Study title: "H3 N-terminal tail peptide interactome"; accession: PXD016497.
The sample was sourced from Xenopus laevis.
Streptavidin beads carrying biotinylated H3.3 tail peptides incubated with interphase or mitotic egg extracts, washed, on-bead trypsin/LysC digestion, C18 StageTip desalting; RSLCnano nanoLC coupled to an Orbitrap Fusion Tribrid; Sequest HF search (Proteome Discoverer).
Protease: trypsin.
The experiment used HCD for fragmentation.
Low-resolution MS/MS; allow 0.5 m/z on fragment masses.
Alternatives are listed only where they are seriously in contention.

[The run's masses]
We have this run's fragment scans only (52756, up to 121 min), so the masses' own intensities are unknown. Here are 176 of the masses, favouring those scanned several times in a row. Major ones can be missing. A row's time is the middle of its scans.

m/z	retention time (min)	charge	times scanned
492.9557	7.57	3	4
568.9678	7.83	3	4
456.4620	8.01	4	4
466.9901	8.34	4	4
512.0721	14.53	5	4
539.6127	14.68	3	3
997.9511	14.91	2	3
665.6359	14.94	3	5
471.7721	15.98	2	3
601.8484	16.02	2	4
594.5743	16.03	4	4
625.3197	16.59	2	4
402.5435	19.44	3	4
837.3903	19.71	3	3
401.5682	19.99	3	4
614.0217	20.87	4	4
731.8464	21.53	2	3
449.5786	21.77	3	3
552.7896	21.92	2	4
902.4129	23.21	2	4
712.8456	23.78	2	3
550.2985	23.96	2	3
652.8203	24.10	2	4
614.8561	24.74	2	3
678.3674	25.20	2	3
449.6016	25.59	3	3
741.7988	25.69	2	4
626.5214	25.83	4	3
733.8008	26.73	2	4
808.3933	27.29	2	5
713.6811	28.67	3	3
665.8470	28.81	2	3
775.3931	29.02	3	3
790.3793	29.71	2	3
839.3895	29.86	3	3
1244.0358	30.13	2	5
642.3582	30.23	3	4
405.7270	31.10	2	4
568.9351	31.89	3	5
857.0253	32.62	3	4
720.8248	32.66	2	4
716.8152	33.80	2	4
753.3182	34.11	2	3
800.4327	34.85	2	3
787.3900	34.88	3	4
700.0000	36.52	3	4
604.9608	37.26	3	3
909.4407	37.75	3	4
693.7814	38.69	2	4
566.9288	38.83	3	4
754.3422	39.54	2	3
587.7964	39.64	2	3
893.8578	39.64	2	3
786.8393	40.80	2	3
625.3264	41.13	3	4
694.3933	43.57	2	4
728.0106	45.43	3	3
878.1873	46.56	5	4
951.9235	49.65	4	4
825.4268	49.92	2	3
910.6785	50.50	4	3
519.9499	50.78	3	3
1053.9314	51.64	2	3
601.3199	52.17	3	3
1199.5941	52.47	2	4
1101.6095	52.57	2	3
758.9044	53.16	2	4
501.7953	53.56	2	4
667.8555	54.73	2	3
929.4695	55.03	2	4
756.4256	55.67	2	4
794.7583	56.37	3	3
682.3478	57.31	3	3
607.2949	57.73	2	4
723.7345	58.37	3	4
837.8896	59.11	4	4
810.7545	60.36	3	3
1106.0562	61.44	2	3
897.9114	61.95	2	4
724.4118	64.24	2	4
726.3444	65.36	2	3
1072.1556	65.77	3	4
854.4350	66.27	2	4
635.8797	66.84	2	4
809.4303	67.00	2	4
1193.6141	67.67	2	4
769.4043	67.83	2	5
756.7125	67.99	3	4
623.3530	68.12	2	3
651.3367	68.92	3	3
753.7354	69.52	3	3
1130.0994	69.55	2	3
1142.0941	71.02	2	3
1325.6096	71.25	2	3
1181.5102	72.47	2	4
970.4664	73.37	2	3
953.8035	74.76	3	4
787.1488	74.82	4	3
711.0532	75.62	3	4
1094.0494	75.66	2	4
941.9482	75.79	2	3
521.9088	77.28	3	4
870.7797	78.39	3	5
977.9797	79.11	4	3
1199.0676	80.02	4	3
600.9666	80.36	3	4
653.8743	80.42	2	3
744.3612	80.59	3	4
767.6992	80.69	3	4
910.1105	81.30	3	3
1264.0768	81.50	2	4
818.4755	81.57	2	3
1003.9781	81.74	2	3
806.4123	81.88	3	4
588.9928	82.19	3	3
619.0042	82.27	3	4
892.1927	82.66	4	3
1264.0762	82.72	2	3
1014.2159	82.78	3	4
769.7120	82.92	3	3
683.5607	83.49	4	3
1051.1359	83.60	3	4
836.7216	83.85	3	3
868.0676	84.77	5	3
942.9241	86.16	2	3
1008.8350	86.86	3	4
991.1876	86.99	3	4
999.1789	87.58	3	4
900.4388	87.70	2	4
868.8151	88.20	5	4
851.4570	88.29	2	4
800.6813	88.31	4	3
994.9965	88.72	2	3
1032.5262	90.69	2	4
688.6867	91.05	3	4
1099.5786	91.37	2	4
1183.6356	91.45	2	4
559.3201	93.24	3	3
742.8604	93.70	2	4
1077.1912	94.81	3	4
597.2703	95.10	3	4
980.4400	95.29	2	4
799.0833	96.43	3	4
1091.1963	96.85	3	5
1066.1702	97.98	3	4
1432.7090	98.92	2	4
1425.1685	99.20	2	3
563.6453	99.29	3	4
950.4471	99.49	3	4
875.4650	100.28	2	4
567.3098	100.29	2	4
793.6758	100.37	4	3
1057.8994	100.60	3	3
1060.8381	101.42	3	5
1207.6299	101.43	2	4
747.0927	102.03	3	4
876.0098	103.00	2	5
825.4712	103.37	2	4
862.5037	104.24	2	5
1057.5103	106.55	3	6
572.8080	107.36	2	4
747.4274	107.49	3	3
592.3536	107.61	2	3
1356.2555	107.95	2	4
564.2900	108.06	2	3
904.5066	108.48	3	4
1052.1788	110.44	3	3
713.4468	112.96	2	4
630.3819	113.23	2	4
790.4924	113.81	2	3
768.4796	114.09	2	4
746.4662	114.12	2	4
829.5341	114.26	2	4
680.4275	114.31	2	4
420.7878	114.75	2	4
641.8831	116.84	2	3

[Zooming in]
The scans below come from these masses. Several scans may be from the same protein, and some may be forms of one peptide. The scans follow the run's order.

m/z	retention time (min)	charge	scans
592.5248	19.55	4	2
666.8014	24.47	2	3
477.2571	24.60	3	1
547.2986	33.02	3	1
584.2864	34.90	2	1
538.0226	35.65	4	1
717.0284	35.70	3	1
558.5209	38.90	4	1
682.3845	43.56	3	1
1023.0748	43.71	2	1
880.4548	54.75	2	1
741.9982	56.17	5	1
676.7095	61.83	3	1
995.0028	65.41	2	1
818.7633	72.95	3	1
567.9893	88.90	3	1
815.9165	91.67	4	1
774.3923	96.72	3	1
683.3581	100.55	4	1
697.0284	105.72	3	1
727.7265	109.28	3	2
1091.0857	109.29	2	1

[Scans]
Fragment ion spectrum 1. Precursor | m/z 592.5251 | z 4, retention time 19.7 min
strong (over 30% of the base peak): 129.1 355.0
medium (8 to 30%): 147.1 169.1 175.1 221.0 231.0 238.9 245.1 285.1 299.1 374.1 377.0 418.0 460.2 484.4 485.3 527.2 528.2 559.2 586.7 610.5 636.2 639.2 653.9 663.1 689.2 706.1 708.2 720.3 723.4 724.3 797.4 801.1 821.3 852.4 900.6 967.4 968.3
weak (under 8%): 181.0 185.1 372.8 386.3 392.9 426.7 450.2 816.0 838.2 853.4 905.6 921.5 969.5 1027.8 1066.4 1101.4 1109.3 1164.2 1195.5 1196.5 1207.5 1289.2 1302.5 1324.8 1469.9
Explained peaks: b(7)-H2O(2+) (355.0); y(8) (967.4); y(11)-H2O(2+) (653.9); y(12)(2+) (720.3); y(8)(2+) (484.4); y(1) (175.1); b(11)(2+) (586.7); y(11)(2+) (663.1); y(7) (852.4); b(8) (797.4); y(14)(2+) (821.3); y(6) (723.4); y(10) (1195.5); y(7)(2+) (426.7); y(3) (450.2); y(7)+i (853.4); y(9) (1066.4); y(11) (1324.8); y(10)+i (1196.5)
What it could be:
1) VKSPEGQAMDEEVDESGEFKR (prob. 0.99)

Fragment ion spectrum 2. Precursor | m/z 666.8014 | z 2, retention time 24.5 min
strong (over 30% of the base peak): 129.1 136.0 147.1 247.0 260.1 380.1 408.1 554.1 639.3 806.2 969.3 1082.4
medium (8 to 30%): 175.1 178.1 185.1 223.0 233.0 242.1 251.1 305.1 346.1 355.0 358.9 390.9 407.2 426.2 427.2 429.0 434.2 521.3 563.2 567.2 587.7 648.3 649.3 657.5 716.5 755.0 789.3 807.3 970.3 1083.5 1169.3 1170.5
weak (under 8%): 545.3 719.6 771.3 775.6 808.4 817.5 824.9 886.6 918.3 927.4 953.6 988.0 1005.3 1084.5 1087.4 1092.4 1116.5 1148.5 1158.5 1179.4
Explained peaks: y(7) (806.2); y(8) (969.3); y(1)-H2O (129.1); y(1) (147.1); y(9) (1082.4); b(2)-H2O (233.0); y(8)+i (970.3); b(3)-H2O (346.1); a(2) (223.0); y(9)+i (1083.5); b(10)-NH3 or y(10) (1169.3); b(2) (251.1); y(3) (305.1); y(7)+i (807.3); y(4) (434.2); y(7)-NH3 (789.3); y(5) (563.2); y(5)-H2O (545.3); a(9) (1087.4); a(10) (1158.5)
What it could be:
1) YSLYNEEESAK (prob. 0.99)

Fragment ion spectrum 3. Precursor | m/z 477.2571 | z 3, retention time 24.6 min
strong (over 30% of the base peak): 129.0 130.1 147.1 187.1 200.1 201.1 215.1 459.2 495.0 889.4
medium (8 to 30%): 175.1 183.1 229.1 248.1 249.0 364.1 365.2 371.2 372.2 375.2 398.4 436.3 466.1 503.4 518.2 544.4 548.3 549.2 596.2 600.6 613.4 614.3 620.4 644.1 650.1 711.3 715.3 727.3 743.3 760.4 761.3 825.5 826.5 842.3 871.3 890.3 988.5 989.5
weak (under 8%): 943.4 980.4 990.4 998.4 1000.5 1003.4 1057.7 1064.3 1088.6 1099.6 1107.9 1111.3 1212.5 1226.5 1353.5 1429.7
Explained peaks: no assignments
What it could be: not identified

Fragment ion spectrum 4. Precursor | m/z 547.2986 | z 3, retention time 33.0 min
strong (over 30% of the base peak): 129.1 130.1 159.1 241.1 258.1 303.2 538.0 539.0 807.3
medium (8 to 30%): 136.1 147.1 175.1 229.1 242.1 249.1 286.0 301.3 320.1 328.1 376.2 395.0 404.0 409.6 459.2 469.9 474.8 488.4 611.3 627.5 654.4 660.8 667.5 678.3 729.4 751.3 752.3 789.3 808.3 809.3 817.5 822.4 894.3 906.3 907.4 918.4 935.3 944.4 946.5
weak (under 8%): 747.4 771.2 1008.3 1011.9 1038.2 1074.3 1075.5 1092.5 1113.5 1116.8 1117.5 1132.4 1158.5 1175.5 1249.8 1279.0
Explained peaks: y(1)-H2O (129.1); y(1) (147.1); y(7) (751.3); y(8) (822.4); b(3) (320.1); y(13)(2+) (660.8); y(12)(2+) (611.3); y(2)-NH3 (229.1); y(6) (654.4); y(7)+i (752.3); b(8)(2+) (409.6); y(7)(2+) (376.2); b(15)(2+) (747.4); b(12) (1158.5)
What it could be:
1) DGFVALSKAPDGHVVK (prob. 0.99)

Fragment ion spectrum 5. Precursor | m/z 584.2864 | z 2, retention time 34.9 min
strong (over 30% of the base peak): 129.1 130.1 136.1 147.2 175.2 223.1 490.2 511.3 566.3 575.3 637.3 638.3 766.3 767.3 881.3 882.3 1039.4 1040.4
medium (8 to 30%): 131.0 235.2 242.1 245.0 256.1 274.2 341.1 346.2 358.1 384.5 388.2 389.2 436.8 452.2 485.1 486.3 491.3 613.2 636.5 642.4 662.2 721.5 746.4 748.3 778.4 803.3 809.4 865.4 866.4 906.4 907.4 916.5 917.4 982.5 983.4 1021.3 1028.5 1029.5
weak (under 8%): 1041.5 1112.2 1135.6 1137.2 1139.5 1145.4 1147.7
Explained peaks: y(7) (881.3); b(2) (129.1); y(5) (637.3); y(7)+i (882.3); y(4) (490.2); y(6) (766.3); y(9) (1039.4); y(5)+i (638.3); y(1) (175.2); prec-H2O(2+) (575.3); y(9)+i (1040.4); y(4)+i (491.3); y(8) (982.5); y(3) (389.2); y(8)+i (983.4); y(6)-H2O (748.3)
What it could be:
1) GAGTDEFTLTR (prob. 0.99)

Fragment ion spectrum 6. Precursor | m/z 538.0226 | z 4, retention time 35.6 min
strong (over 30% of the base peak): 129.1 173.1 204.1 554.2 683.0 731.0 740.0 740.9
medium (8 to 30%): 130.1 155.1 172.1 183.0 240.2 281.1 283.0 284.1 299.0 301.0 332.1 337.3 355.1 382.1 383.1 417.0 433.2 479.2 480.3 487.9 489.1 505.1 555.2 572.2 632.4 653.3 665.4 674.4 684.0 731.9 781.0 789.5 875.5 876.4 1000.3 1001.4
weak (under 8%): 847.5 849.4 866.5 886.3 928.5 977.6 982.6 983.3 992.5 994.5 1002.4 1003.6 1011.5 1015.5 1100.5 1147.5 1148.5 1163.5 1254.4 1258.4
Explained peaks: y(1)-H2O (129.1); y(13)(2+) (740.0); y(12)(2+) (683.0); b(6)-H2O (554.2); y(2) (204.1); y(13)-H2O(2+) (731.0); b(3) (301.0); b(3)-H2O (283.0); y(4) (479.2); y(16)(2+) (875.5); b(6) (572.2); y(11)(2+) (632.4); y(14)(2+) (789.5); b(2)-NH3 (183.0); y(4)(2+) (240.2); y(3) (332.1); a(2) (172.1); b(7)-H2O (653.3); b(4)-H2O (382.1); b(9) (886.3); y(16)-H2O(2+) (866.5); y(10) (1148.5); b(10)-H2O (983.3); b(12) (1254.4); y(19)(2+) (1011.5); y(9) (992.5)
What it could be:
1) QATVGDVNTDRPGMLDFKGK (prob. 0.99)

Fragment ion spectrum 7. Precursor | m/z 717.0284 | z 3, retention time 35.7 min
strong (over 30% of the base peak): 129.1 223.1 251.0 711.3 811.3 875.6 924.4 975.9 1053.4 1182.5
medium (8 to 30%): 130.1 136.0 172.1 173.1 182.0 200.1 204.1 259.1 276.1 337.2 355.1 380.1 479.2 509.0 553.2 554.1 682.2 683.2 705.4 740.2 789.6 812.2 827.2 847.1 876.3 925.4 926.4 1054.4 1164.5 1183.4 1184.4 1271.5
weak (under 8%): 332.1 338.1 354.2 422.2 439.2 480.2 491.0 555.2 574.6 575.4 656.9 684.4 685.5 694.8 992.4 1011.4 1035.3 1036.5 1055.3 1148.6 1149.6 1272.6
The same neutral mass as scan 6, at another charge and at about the same time. The peaks in common include that scan's y(3), y(4), y(9), y(10), y(13)(2+), y(14)(2+), y(16)(2+) and y(19)(2+).
Explained peaks: y(16)(2+) (875.6); prec-H2O(3+) (711.3); y(18)(2+) (975.9); y(1)-H2O (129.1); y(14)(2+) (789.6); y(2) (204.1); y(4) (479.2); b(16)-H2O(2+) (827.2); y(13)(2+) (740.2); b(2) (200.1); a(2) (172.1); y(15)(2+) (847.1); b(2)-H2O (182.0); y(4)+i (480.2); y(19)(2+) (1011.4); b(5)-H2O (439.2); y(3) (332.1); y(6)(2+) (354.2); y(11)(3+) (422.2); y(9) (992.4); y(10) (1148.6)
What it could be:
1) QATVGDVNTDRPGMLDFKGK (prob. 0.99)

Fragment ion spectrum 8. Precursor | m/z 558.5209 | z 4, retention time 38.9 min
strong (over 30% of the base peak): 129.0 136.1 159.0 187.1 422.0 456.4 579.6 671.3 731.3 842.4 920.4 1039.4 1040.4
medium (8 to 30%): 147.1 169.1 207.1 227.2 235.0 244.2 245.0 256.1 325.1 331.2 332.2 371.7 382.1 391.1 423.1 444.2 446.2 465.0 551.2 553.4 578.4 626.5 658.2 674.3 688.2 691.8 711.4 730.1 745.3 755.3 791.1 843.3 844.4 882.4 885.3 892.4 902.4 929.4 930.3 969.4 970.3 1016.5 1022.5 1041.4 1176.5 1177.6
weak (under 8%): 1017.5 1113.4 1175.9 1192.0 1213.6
Explained peaks: no assignments
What it could be: unknown

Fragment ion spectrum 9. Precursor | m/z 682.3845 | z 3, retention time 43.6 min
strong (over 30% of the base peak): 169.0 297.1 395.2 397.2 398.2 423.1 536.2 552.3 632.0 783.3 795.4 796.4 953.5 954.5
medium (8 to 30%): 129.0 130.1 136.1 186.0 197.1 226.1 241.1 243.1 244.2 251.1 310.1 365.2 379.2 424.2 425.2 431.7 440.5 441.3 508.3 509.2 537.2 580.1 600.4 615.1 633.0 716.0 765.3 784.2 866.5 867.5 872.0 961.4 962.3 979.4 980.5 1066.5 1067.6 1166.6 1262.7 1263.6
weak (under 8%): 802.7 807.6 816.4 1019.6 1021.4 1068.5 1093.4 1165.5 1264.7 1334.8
Explained peaks: y(7) (795.4); y(7)+i (796.4); y(9) (953.5); b(8) (783.3); y(12)(2+) (632.0); y(1)-H2O (129.0); y(10) (1066.5); b(8)-H2O (765.3); y(8) (866.5); b(8)+i (784.2); y(12) (1262.7); y(2) (244.2); b(2) (186.0); y(14)(2+) (716.0); y(12)+i (1263.6); b(10)-H2O (961.4); b(10) (979.4); y(2)-H2O (226.1); b(10)-H2O+i (962.3); y(11) (1165.5)
What it could be:
1) QGQETAPAPVLSAPVLNKPK (prob. 0.90)

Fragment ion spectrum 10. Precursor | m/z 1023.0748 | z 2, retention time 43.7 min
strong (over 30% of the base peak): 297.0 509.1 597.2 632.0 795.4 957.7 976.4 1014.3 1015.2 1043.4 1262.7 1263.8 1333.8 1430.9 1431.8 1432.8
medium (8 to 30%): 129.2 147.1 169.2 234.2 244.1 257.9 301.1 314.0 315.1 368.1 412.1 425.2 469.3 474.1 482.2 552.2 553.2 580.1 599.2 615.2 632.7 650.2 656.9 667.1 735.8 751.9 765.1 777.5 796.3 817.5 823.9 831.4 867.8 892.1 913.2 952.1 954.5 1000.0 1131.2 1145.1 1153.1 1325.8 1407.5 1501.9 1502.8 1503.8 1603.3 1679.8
The same neutral mass as scan 9, at another charge and at about the same time. The peaks in common include that scan's y(2), y(7), y(12) and y(12)(2+).
Explained peaks: y(14)+i (1431.8); y(14) (1430.9); y(12) (1262.7); y(12)+i (1263.8); prec-H2O(2+) (1014.3); b(3)-NH3 (297.0); b(6)-H2O (597.2); y(7) (795.4); y(13) (1333.8); y(12)(2+) (632.0); y(15) (1501.9); y(1)-H2O (129.2); b(3) (314.0); y(7)-H2O (777.5); y(1) (147.1); y(15)+i (1502.8); y(15)(2+) (751.9); b(6) (615.2); y(4)-NH3 (469.3); y(2) (244.1); b(4)-H2O (425.2)
What it could be:
1) QGQETAPAPVLSAPVLNKPK (prob. 0.99)

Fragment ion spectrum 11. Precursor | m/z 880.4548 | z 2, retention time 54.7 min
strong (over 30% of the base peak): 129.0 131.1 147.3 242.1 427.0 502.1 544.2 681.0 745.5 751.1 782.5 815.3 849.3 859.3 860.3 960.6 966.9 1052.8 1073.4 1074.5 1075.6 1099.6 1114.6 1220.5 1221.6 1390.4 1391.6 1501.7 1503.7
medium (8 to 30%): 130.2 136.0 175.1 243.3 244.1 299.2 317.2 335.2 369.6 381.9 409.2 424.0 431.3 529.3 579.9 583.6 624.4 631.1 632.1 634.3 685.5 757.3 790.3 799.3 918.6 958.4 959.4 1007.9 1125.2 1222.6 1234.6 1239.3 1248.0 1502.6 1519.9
Explained peaks: y(11) (1220.5); y(10) (1073.4); y(8) (859.3); y(11)+i (1221.6); y(10)+i (1074.5); y(1)-H2O (129.0); b(2) (242.1); y(8)+i (860.3); y(1) (147.3); b(4) (427.0); y(13) (1390.4); y(7) (745.5); y(5) (502.1); y(3)-H2O (299.2); y(3) (317.2); b(4)-H2O (409.2); y(4) (431.3); y(9) (958.4); y(6) (631.1)
What it could be:
1) IQQGLFDVNNEANGIK (prob. 0.99)

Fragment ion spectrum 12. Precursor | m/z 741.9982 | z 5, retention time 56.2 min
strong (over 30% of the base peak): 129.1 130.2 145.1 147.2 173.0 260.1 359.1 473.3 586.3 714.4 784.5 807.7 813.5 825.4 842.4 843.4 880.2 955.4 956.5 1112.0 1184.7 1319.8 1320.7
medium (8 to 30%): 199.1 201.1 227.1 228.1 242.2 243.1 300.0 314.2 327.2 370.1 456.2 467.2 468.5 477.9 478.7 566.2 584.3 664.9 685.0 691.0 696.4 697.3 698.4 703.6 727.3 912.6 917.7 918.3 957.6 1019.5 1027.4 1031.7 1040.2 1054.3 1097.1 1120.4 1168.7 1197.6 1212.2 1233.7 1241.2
Explained peaks: y(7) (842.4); b(2) (173.0); b(27)(3+) (880.2); y(8) (955.4); y(1)-H2O (129.1); b(17)(2+) or y(7)-NH3 (825.4); y(6) (714.4); b(24)(3+) (784.5); a(2) (145.1); b(25)(3+) (813.5); b(23)(2+) (1112.0); y(8)+i (956.5); y(5) (586.3); y(4) (473.3); b(27)(2+) (1319.8); y(2) (260.1); b(4) or y(3) (359.1); y(1) (147.2); y(6)-NH3 (697.3); y(6)-H2O (696.4); b(22)(2+) (1054.3); y(2)-H2O (242.2); b(10)(2+) (477.9); b(14)(2+) (691.0); b(5)-NH3 or y(4)-NH3 (456.2); y(6)-NH3+i (698.4); y(10) (1197.6); b(6)-NH3 (584.3)
What it could be:
1) TAVSNKPAQGIGKKPATVGN[Deamidated]GEDESAELIQQINVLK (prob. 0.70)
2) none of these (prob. 0.30)

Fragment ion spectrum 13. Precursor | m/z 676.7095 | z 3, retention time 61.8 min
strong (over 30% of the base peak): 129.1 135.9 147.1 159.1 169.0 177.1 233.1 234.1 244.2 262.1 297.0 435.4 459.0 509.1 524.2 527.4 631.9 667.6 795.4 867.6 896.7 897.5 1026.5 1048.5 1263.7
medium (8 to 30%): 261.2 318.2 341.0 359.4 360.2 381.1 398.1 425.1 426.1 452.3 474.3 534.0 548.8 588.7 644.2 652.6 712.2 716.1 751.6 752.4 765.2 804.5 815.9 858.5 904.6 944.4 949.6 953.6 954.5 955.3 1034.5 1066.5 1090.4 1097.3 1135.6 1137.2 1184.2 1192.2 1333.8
Relative to scan 9, this peptide measures about 17.02 Da lighter. The peaks in common include scan 9's y(2), y(7), y(9), y(12)(2+) and y(14)(2+). Shifted by that mass: scan 9's b(2) to 169.0.
Explained peaks: y(1)-H2O (129.1); y(12)(2+) (631.9); b(3) (297.0); b(2) (169.0); y(7) (795.4); y(1) (147.1); y(2) (244.2); y(13)(2+) (667.6); y(14)(2+) (716.1); y(15)(2+) (751.6); y(10)(2+) (534.0); y(9) (953.6); y(13) (1333.8)
What it could be:
1) [Gln->pyro-Glu]-QGQETAPAPVLSAPVLNKPK (prob. 0.99)

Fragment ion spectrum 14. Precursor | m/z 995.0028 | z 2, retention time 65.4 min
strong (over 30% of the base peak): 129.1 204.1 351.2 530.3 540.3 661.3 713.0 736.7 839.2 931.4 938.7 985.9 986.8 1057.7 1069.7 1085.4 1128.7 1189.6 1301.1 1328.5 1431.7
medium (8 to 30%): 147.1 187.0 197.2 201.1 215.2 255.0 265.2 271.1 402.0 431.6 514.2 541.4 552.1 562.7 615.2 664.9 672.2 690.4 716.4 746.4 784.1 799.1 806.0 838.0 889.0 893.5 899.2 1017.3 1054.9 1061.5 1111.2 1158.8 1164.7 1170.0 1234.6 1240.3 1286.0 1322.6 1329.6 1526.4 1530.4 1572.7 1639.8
Explained peaks: prec-H2O(2+) (985.9); y(15)(2+) (938.7); y(3) (351.2); y(1)-H2O (129.1); y(11) (1431.7); y(5) (661.3); b(11) (1328.5); b(5)-H2O (540.3); y(9) (1189.6); y(2) (204.1); a(5) (530.3); b(14)(2+) (893.5); y(8) (1061.5); b(11)(2+) (664.9); y(2)-NH3 or a(2) (187.0); y(11)(2+) (716.4); b(2)-H2O (197.2); y(4) (514.2); b(2) (215.2); b(11)+i (1329.6); y(1) (147.1)
What it could be:
1) ITVEDLEKERDFYFGK (prob. 0.99)

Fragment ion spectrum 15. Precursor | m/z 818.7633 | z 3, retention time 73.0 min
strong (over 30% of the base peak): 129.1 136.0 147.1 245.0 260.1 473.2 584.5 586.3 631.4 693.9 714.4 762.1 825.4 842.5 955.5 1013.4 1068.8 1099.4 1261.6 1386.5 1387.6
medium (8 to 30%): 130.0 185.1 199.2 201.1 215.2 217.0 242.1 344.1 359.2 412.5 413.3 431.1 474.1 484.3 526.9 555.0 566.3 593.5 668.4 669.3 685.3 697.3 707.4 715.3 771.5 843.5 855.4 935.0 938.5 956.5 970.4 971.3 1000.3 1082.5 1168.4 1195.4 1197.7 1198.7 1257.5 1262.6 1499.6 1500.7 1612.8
Explained peaks: y(7) (842.5); y(8) (955.5); y(1)-H2O (129.1); b(14) (1386.5); y(4) (473.2); y(5) (586.3); y(7)-NH3 (825.4); b(14)(2+) (693.9); y(2) (260.1); y(6) (714.4); y(1) (147.1); y(9) (1068.8); b(14)+i (1387.6); b(11) (1099.4); b(11)-NH3 (1082.5); y(7)+i (843.5); y(8)+i (956.5); b(10) (970.4); b(9) (855.4); y(6)-NH3 (697.3); y(2)-H2O (242.1); b(15)+i (1500.7); b(13) (1257.5); y(3) (359.2); b(18)(2+) (935.0); y(4)+i (474.1); y(8)-NH3 (938.5); b(10)+i (971.3); b(15) (1499.6); y(6)+i (715.3); y(10) (1197.7); b(16) (1612.8)
What it could be:
1) KPATVGN[Deamidated]GEDESAELIQQINVLK (prob. 0.85)
2) none of these (prob. 0.15)

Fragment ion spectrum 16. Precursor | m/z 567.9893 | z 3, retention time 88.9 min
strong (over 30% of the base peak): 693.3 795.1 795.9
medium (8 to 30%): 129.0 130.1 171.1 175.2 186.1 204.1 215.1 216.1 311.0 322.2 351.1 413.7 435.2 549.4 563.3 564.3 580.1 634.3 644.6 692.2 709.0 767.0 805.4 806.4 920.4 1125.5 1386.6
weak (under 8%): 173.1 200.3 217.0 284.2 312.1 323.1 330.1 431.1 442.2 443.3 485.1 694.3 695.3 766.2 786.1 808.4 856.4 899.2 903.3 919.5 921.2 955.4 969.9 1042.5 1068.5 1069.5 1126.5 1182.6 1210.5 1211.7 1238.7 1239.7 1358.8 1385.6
Explained peaks: y(15)(2+) (795.1); y(2) (204.1); y(1)-H2O (129.0); y(13)(2+) (709.0); b(2) (171.1); y(3) (351.1); b(6)(2+) (322.2); y(11)(2+) (580.1); y(12)(2+) (644.6); y(6) (634.3); y(2)-H2O (186.1); b(12) (1238.7); b(10) (1068.5); b(9)(2+) (485.1); b(12)+i (1239.7); b(8) (856.4); y(14)(2+) (766.2)
What it could be:
1) IGDEEVGRIVIGLFGK (prob. 0.99)

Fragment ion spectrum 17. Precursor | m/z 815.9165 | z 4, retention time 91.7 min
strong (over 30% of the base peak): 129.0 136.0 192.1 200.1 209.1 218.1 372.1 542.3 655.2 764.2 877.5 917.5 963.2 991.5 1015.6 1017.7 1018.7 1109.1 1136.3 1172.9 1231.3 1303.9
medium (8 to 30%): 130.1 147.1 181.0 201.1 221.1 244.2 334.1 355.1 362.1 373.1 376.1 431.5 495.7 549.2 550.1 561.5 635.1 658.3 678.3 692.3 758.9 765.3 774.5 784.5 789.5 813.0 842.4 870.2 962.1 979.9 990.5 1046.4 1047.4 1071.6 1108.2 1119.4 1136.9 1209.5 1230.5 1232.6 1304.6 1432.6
Explained peaks: b(2) (209.1); imm Y (136.0); y(7) (764.2); y(1)-H2O (129.0); y(2) (218.1); b(8) (917.5); y(8) or y(16)(2+) (877.5); b(3) (372.1); b(5) (542.3); y(23)(2+) or y(12) (1303.9); b(6) (655.2); y(2)-H2O (200.1); b(20)(2+) (1136.3); y(21)(2+) (1172.9); b(9) (1046.4); b(7)-H2O (784.5); y(9) (990.5); a(2) (181.0); y(7)+i (765.3); y(20)(2+) (1108.2); b(19)(2+) (1071.6); y(1) (147.1); b(17)(2+) (979.9); b(9)+i (1047.4); y(11) (1232.6); y(22)(2+) (1230.5); y(5) (549.2); y(10) (1119.4); b(10) (1209.5); y(15)(2+) (842.4); a(7) (774.5); y(13) (1432.6); y(9)(2+) (495.7); b(3)+i (373.1)
What it could be:
1) AHYGLLFDEYQGLAHLEALELLSKESDAK (prob. 0.99)

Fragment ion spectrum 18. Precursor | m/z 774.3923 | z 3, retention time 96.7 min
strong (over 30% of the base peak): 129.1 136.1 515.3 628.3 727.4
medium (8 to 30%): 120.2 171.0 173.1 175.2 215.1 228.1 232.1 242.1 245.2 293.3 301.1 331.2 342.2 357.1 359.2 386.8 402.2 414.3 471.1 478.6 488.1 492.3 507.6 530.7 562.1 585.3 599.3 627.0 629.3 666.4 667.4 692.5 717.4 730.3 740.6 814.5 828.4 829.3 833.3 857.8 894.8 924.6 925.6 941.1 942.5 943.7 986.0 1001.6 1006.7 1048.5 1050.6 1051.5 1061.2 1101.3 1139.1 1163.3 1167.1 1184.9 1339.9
Explained peaks: y(6) (628.3); y(5) (515.3); imm Y (136.1); y(7) (727.4); y(6)+i (629.3); y(8) (828.4); y(12)-H2O(2+) (666.4); y(1) (175.2); y(4) (402.2); b(16)-H2O(2+) (894.8); y(9) (942.5); b(2)-H2O (171.0); b(7) (730.3); y(3) (331.2); b(5)-H2O (471.1); y(2) (232.1); b(4)-NH3 (357.1)
What it could be:
1) STQGDQIIEDEYNTVLIAVGR (prob. 0.99)

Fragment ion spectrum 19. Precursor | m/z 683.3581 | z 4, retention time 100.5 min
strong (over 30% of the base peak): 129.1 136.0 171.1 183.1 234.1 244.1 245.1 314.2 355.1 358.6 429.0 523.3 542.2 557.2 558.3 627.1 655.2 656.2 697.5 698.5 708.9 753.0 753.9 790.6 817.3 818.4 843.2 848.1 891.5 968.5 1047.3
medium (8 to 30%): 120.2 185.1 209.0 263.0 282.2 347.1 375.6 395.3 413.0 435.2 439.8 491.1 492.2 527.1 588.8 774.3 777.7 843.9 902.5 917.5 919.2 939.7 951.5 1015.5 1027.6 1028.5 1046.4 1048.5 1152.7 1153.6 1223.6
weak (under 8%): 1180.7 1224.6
Against scan 17, this peptide measures about 530.23 Da lighter. The peaks in common include that scan's b(2), b(5), b(6), b(8) and b(9). Shifted by that mass, divided by the ion's charge: that scan's y(7) to 234.1 (y(2) here), y(13) to 902.5 (y(8) here), y(20)(2+) to 843.2 (y(15)(2+) here).
Explained peaks: imm Y (136.0); b(4) (429.0); b(5) (542.2); b(6) (655.2); y(13)(2+) (697.5); y(1)-H2O (129.1); y(2) (234.1); y(15)(2+) (843.2); b(9) (1046.4); imm F (120.2); b(9)-H2O (1028.5); b(2) (209.0); a(7) (774.3); y(8) (902.5); y(3) (347.1); b(8) (917.5); y(9) (1015.5); y(11) (1223.6); y(10) (1152.7); y(11)+i (1224.6)
What it could be:
1) AHYGLLFDEYQGLAHLEALELLSK (prob. 0.99)

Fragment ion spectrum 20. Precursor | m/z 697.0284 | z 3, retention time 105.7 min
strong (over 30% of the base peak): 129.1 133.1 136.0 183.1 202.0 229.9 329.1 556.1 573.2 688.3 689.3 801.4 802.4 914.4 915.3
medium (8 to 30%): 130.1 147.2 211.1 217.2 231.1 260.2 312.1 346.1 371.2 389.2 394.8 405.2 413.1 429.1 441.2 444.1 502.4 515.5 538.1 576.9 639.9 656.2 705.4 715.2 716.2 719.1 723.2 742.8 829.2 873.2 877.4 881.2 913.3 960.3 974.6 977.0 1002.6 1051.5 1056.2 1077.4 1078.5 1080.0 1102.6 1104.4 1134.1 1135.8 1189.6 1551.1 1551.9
Explained peaks: b(2) (229.9); b(3) (329.1); imm Y (136.0); y(7) (801.4); y(1)-H2O (129.1); y(6) (688.3); b(16)(2+) (915.3); y(8) (914.4); y(5) (573.2); a(2) (202.0); y(2) (260.2); y(1) (147.2); y(4) (502.4); y(15)(2+) (881.2); y(9) (1077.4); y(3)-H2O (371.2); b(3)-NH3 (312.1); y(3) (389.2)
What it could be:
1) NDVPITEDQYLLDALELK (prob. 0.99)

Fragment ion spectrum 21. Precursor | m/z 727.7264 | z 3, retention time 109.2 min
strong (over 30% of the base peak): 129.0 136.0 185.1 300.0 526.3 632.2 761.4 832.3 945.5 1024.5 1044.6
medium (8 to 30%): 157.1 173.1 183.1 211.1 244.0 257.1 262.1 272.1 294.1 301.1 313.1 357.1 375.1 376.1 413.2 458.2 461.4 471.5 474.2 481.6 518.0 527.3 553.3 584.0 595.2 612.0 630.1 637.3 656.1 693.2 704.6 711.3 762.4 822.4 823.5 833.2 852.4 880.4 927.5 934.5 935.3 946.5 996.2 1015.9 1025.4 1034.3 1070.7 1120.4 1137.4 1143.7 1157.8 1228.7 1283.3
Explained peaks: y(8) (832.3); y(9) (945.5); y(10) (1044.6); b(3) (300.0); y(1)-H2O (129.0); y(7) (761.4); b(10) (1024.5); y(6) (632.2); b(5) (526.3); y(3) (375.1); b(14)(2+) (711.3); b(9)-H2O (935.3); b(4) (413.2); y(9)+i (946.5); b(11) (1137.4); y(8)+i (833.2); a(3) (272.1); y(2)-H2O (244.0); y(4) (474.2); y(2) (262.1); b(10)+i (1025.4); y(9)-H2O (927.5); y(12) (1228.7)
What it could be:
1) SDPILPNTDAIVLAESAVLDK (prob. 0.99)

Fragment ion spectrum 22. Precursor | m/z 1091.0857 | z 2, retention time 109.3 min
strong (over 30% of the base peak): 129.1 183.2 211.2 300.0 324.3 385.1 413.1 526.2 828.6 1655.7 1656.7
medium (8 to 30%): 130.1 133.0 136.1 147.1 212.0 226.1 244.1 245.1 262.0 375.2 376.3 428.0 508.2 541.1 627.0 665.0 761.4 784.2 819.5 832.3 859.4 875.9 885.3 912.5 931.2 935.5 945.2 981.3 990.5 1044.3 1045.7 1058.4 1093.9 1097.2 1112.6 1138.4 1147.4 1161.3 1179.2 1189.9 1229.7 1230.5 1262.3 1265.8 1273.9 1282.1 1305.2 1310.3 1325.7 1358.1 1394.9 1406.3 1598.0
Same neutral mass as scan 21, in a different charge state and at about the same time. Shared peaks include scan 21's b(3), b(4), b(5), y(2), y(3), y(7) and y(8).
Explained peaks: y(16) (1655.7); y(16)+i (1656.7); b(5) (526.2); y(1)-H2O (129.1); b(4) (413.1); b(3) (300.0); a(4) (385.1); y(16)(2+) (828.6); y(8) (832.3); y(13)-H2O (1325.7); y(19)(2+) (990.5); y(3) (375.2); y(16)-H2O(2+) (819.5); y(2)-H2O (244.1); y(17)-H2O(2+) (875.9); b(5)-H2O (508.2); y(7) (761.4); y(2) (262.0); y(1) (147.1)
What it could be:
1) SDPILPNTDAIVLAESAVLDK (prob. 0.99)

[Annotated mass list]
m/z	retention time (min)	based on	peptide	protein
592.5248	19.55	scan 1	VKSPEGQAMDEEVDESGEFKR	LOC100037176 protein (A2VD69)
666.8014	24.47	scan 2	YSLYNEEESAK	LOC100037176 protein (A2VD69)
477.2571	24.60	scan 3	no label	-
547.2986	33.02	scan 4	DGFVALSKAPDGHVVK	ddx1
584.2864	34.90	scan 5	GAGTDEFTLTR	anxa3.L
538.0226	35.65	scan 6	QATVGDVNTDRPGMLDFKGK	dbi.S
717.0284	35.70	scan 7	QATVGDVNTDRPGMLDFKGK	dbi.S
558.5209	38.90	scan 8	no label	-
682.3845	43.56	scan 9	QGQETAPAPVLSAPVLNKPK	mapre1.S
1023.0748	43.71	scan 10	QGQETAPAPVLSAPVLNKPK	mapre1.S
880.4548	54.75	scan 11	IQQGLFDVNNEANGIK	a variant or close relative of rab2a.L
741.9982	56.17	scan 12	TAVSNKPAQGIGKKPATVGN[Deamidated]GEDESAELIQQINVLK (uncertain)	mapre1.S, if the peptide is right
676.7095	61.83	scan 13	[Gln->pyro-Glu]-QGQETAPAPVLSAPVLNKPK	mapre1.S
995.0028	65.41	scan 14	ITVEDLEKERDFYFGK	mapre1.S
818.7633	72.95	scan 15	KPATVGN[Deamidated]GEDESAELIQQINVLK	mapre1.S
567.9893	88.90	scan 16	IGDEEVGRIVIGLFGK	a variant or close relative of ppib.S
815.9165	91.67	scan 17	AHYGLLFDEYQGLAHLEALELLSKESDAK	Protein FAM114A2 (A0A974D6Y5)
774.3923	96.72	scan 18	STQGDQIIEDEYNTVLIAVGR	txnrd3.L
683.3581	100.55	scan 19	AHYGLLFDEYQGLAHLEALELLSK	Protein FAM114A2 (A0A974D6Y5)
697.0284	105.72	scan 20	NDVPITEDQYLLDALELK	LOC100037176 protein (A2VD69)
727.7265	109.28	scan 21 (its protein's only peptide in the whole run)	SDPILPNTDAIVLAESAVLDK	znrd2.S (rests on one peptide)
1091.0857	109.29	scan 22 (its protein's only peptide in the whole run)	SDPILPNTDAIVLAESAVLDK	znrd2.S (rests on one peptide)

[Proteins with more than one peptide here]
- Scans 1, 2 and 20: 3 peptides of LOC100037176 protein (LOC100037176, A2VD69). These scans cover residues 149-169, 188-205 and 393-403 of its 611 residues.
- Scans 9, 10, 13, 14 and 15: 3 peptides of Microtubule-associated protein RP/EB family member 1 (mapre1.S, Q8UW77). These scans cover residues 131-150 and 209-247 of its 295 residues. Scan 12 may belong here too.
- Scans 17 and 19: 2 peptides of Protein FAM114A2 (XELAEV_18019985mg, A0A974D6Y5). These scans cover residues 242-270 of its 491 residues.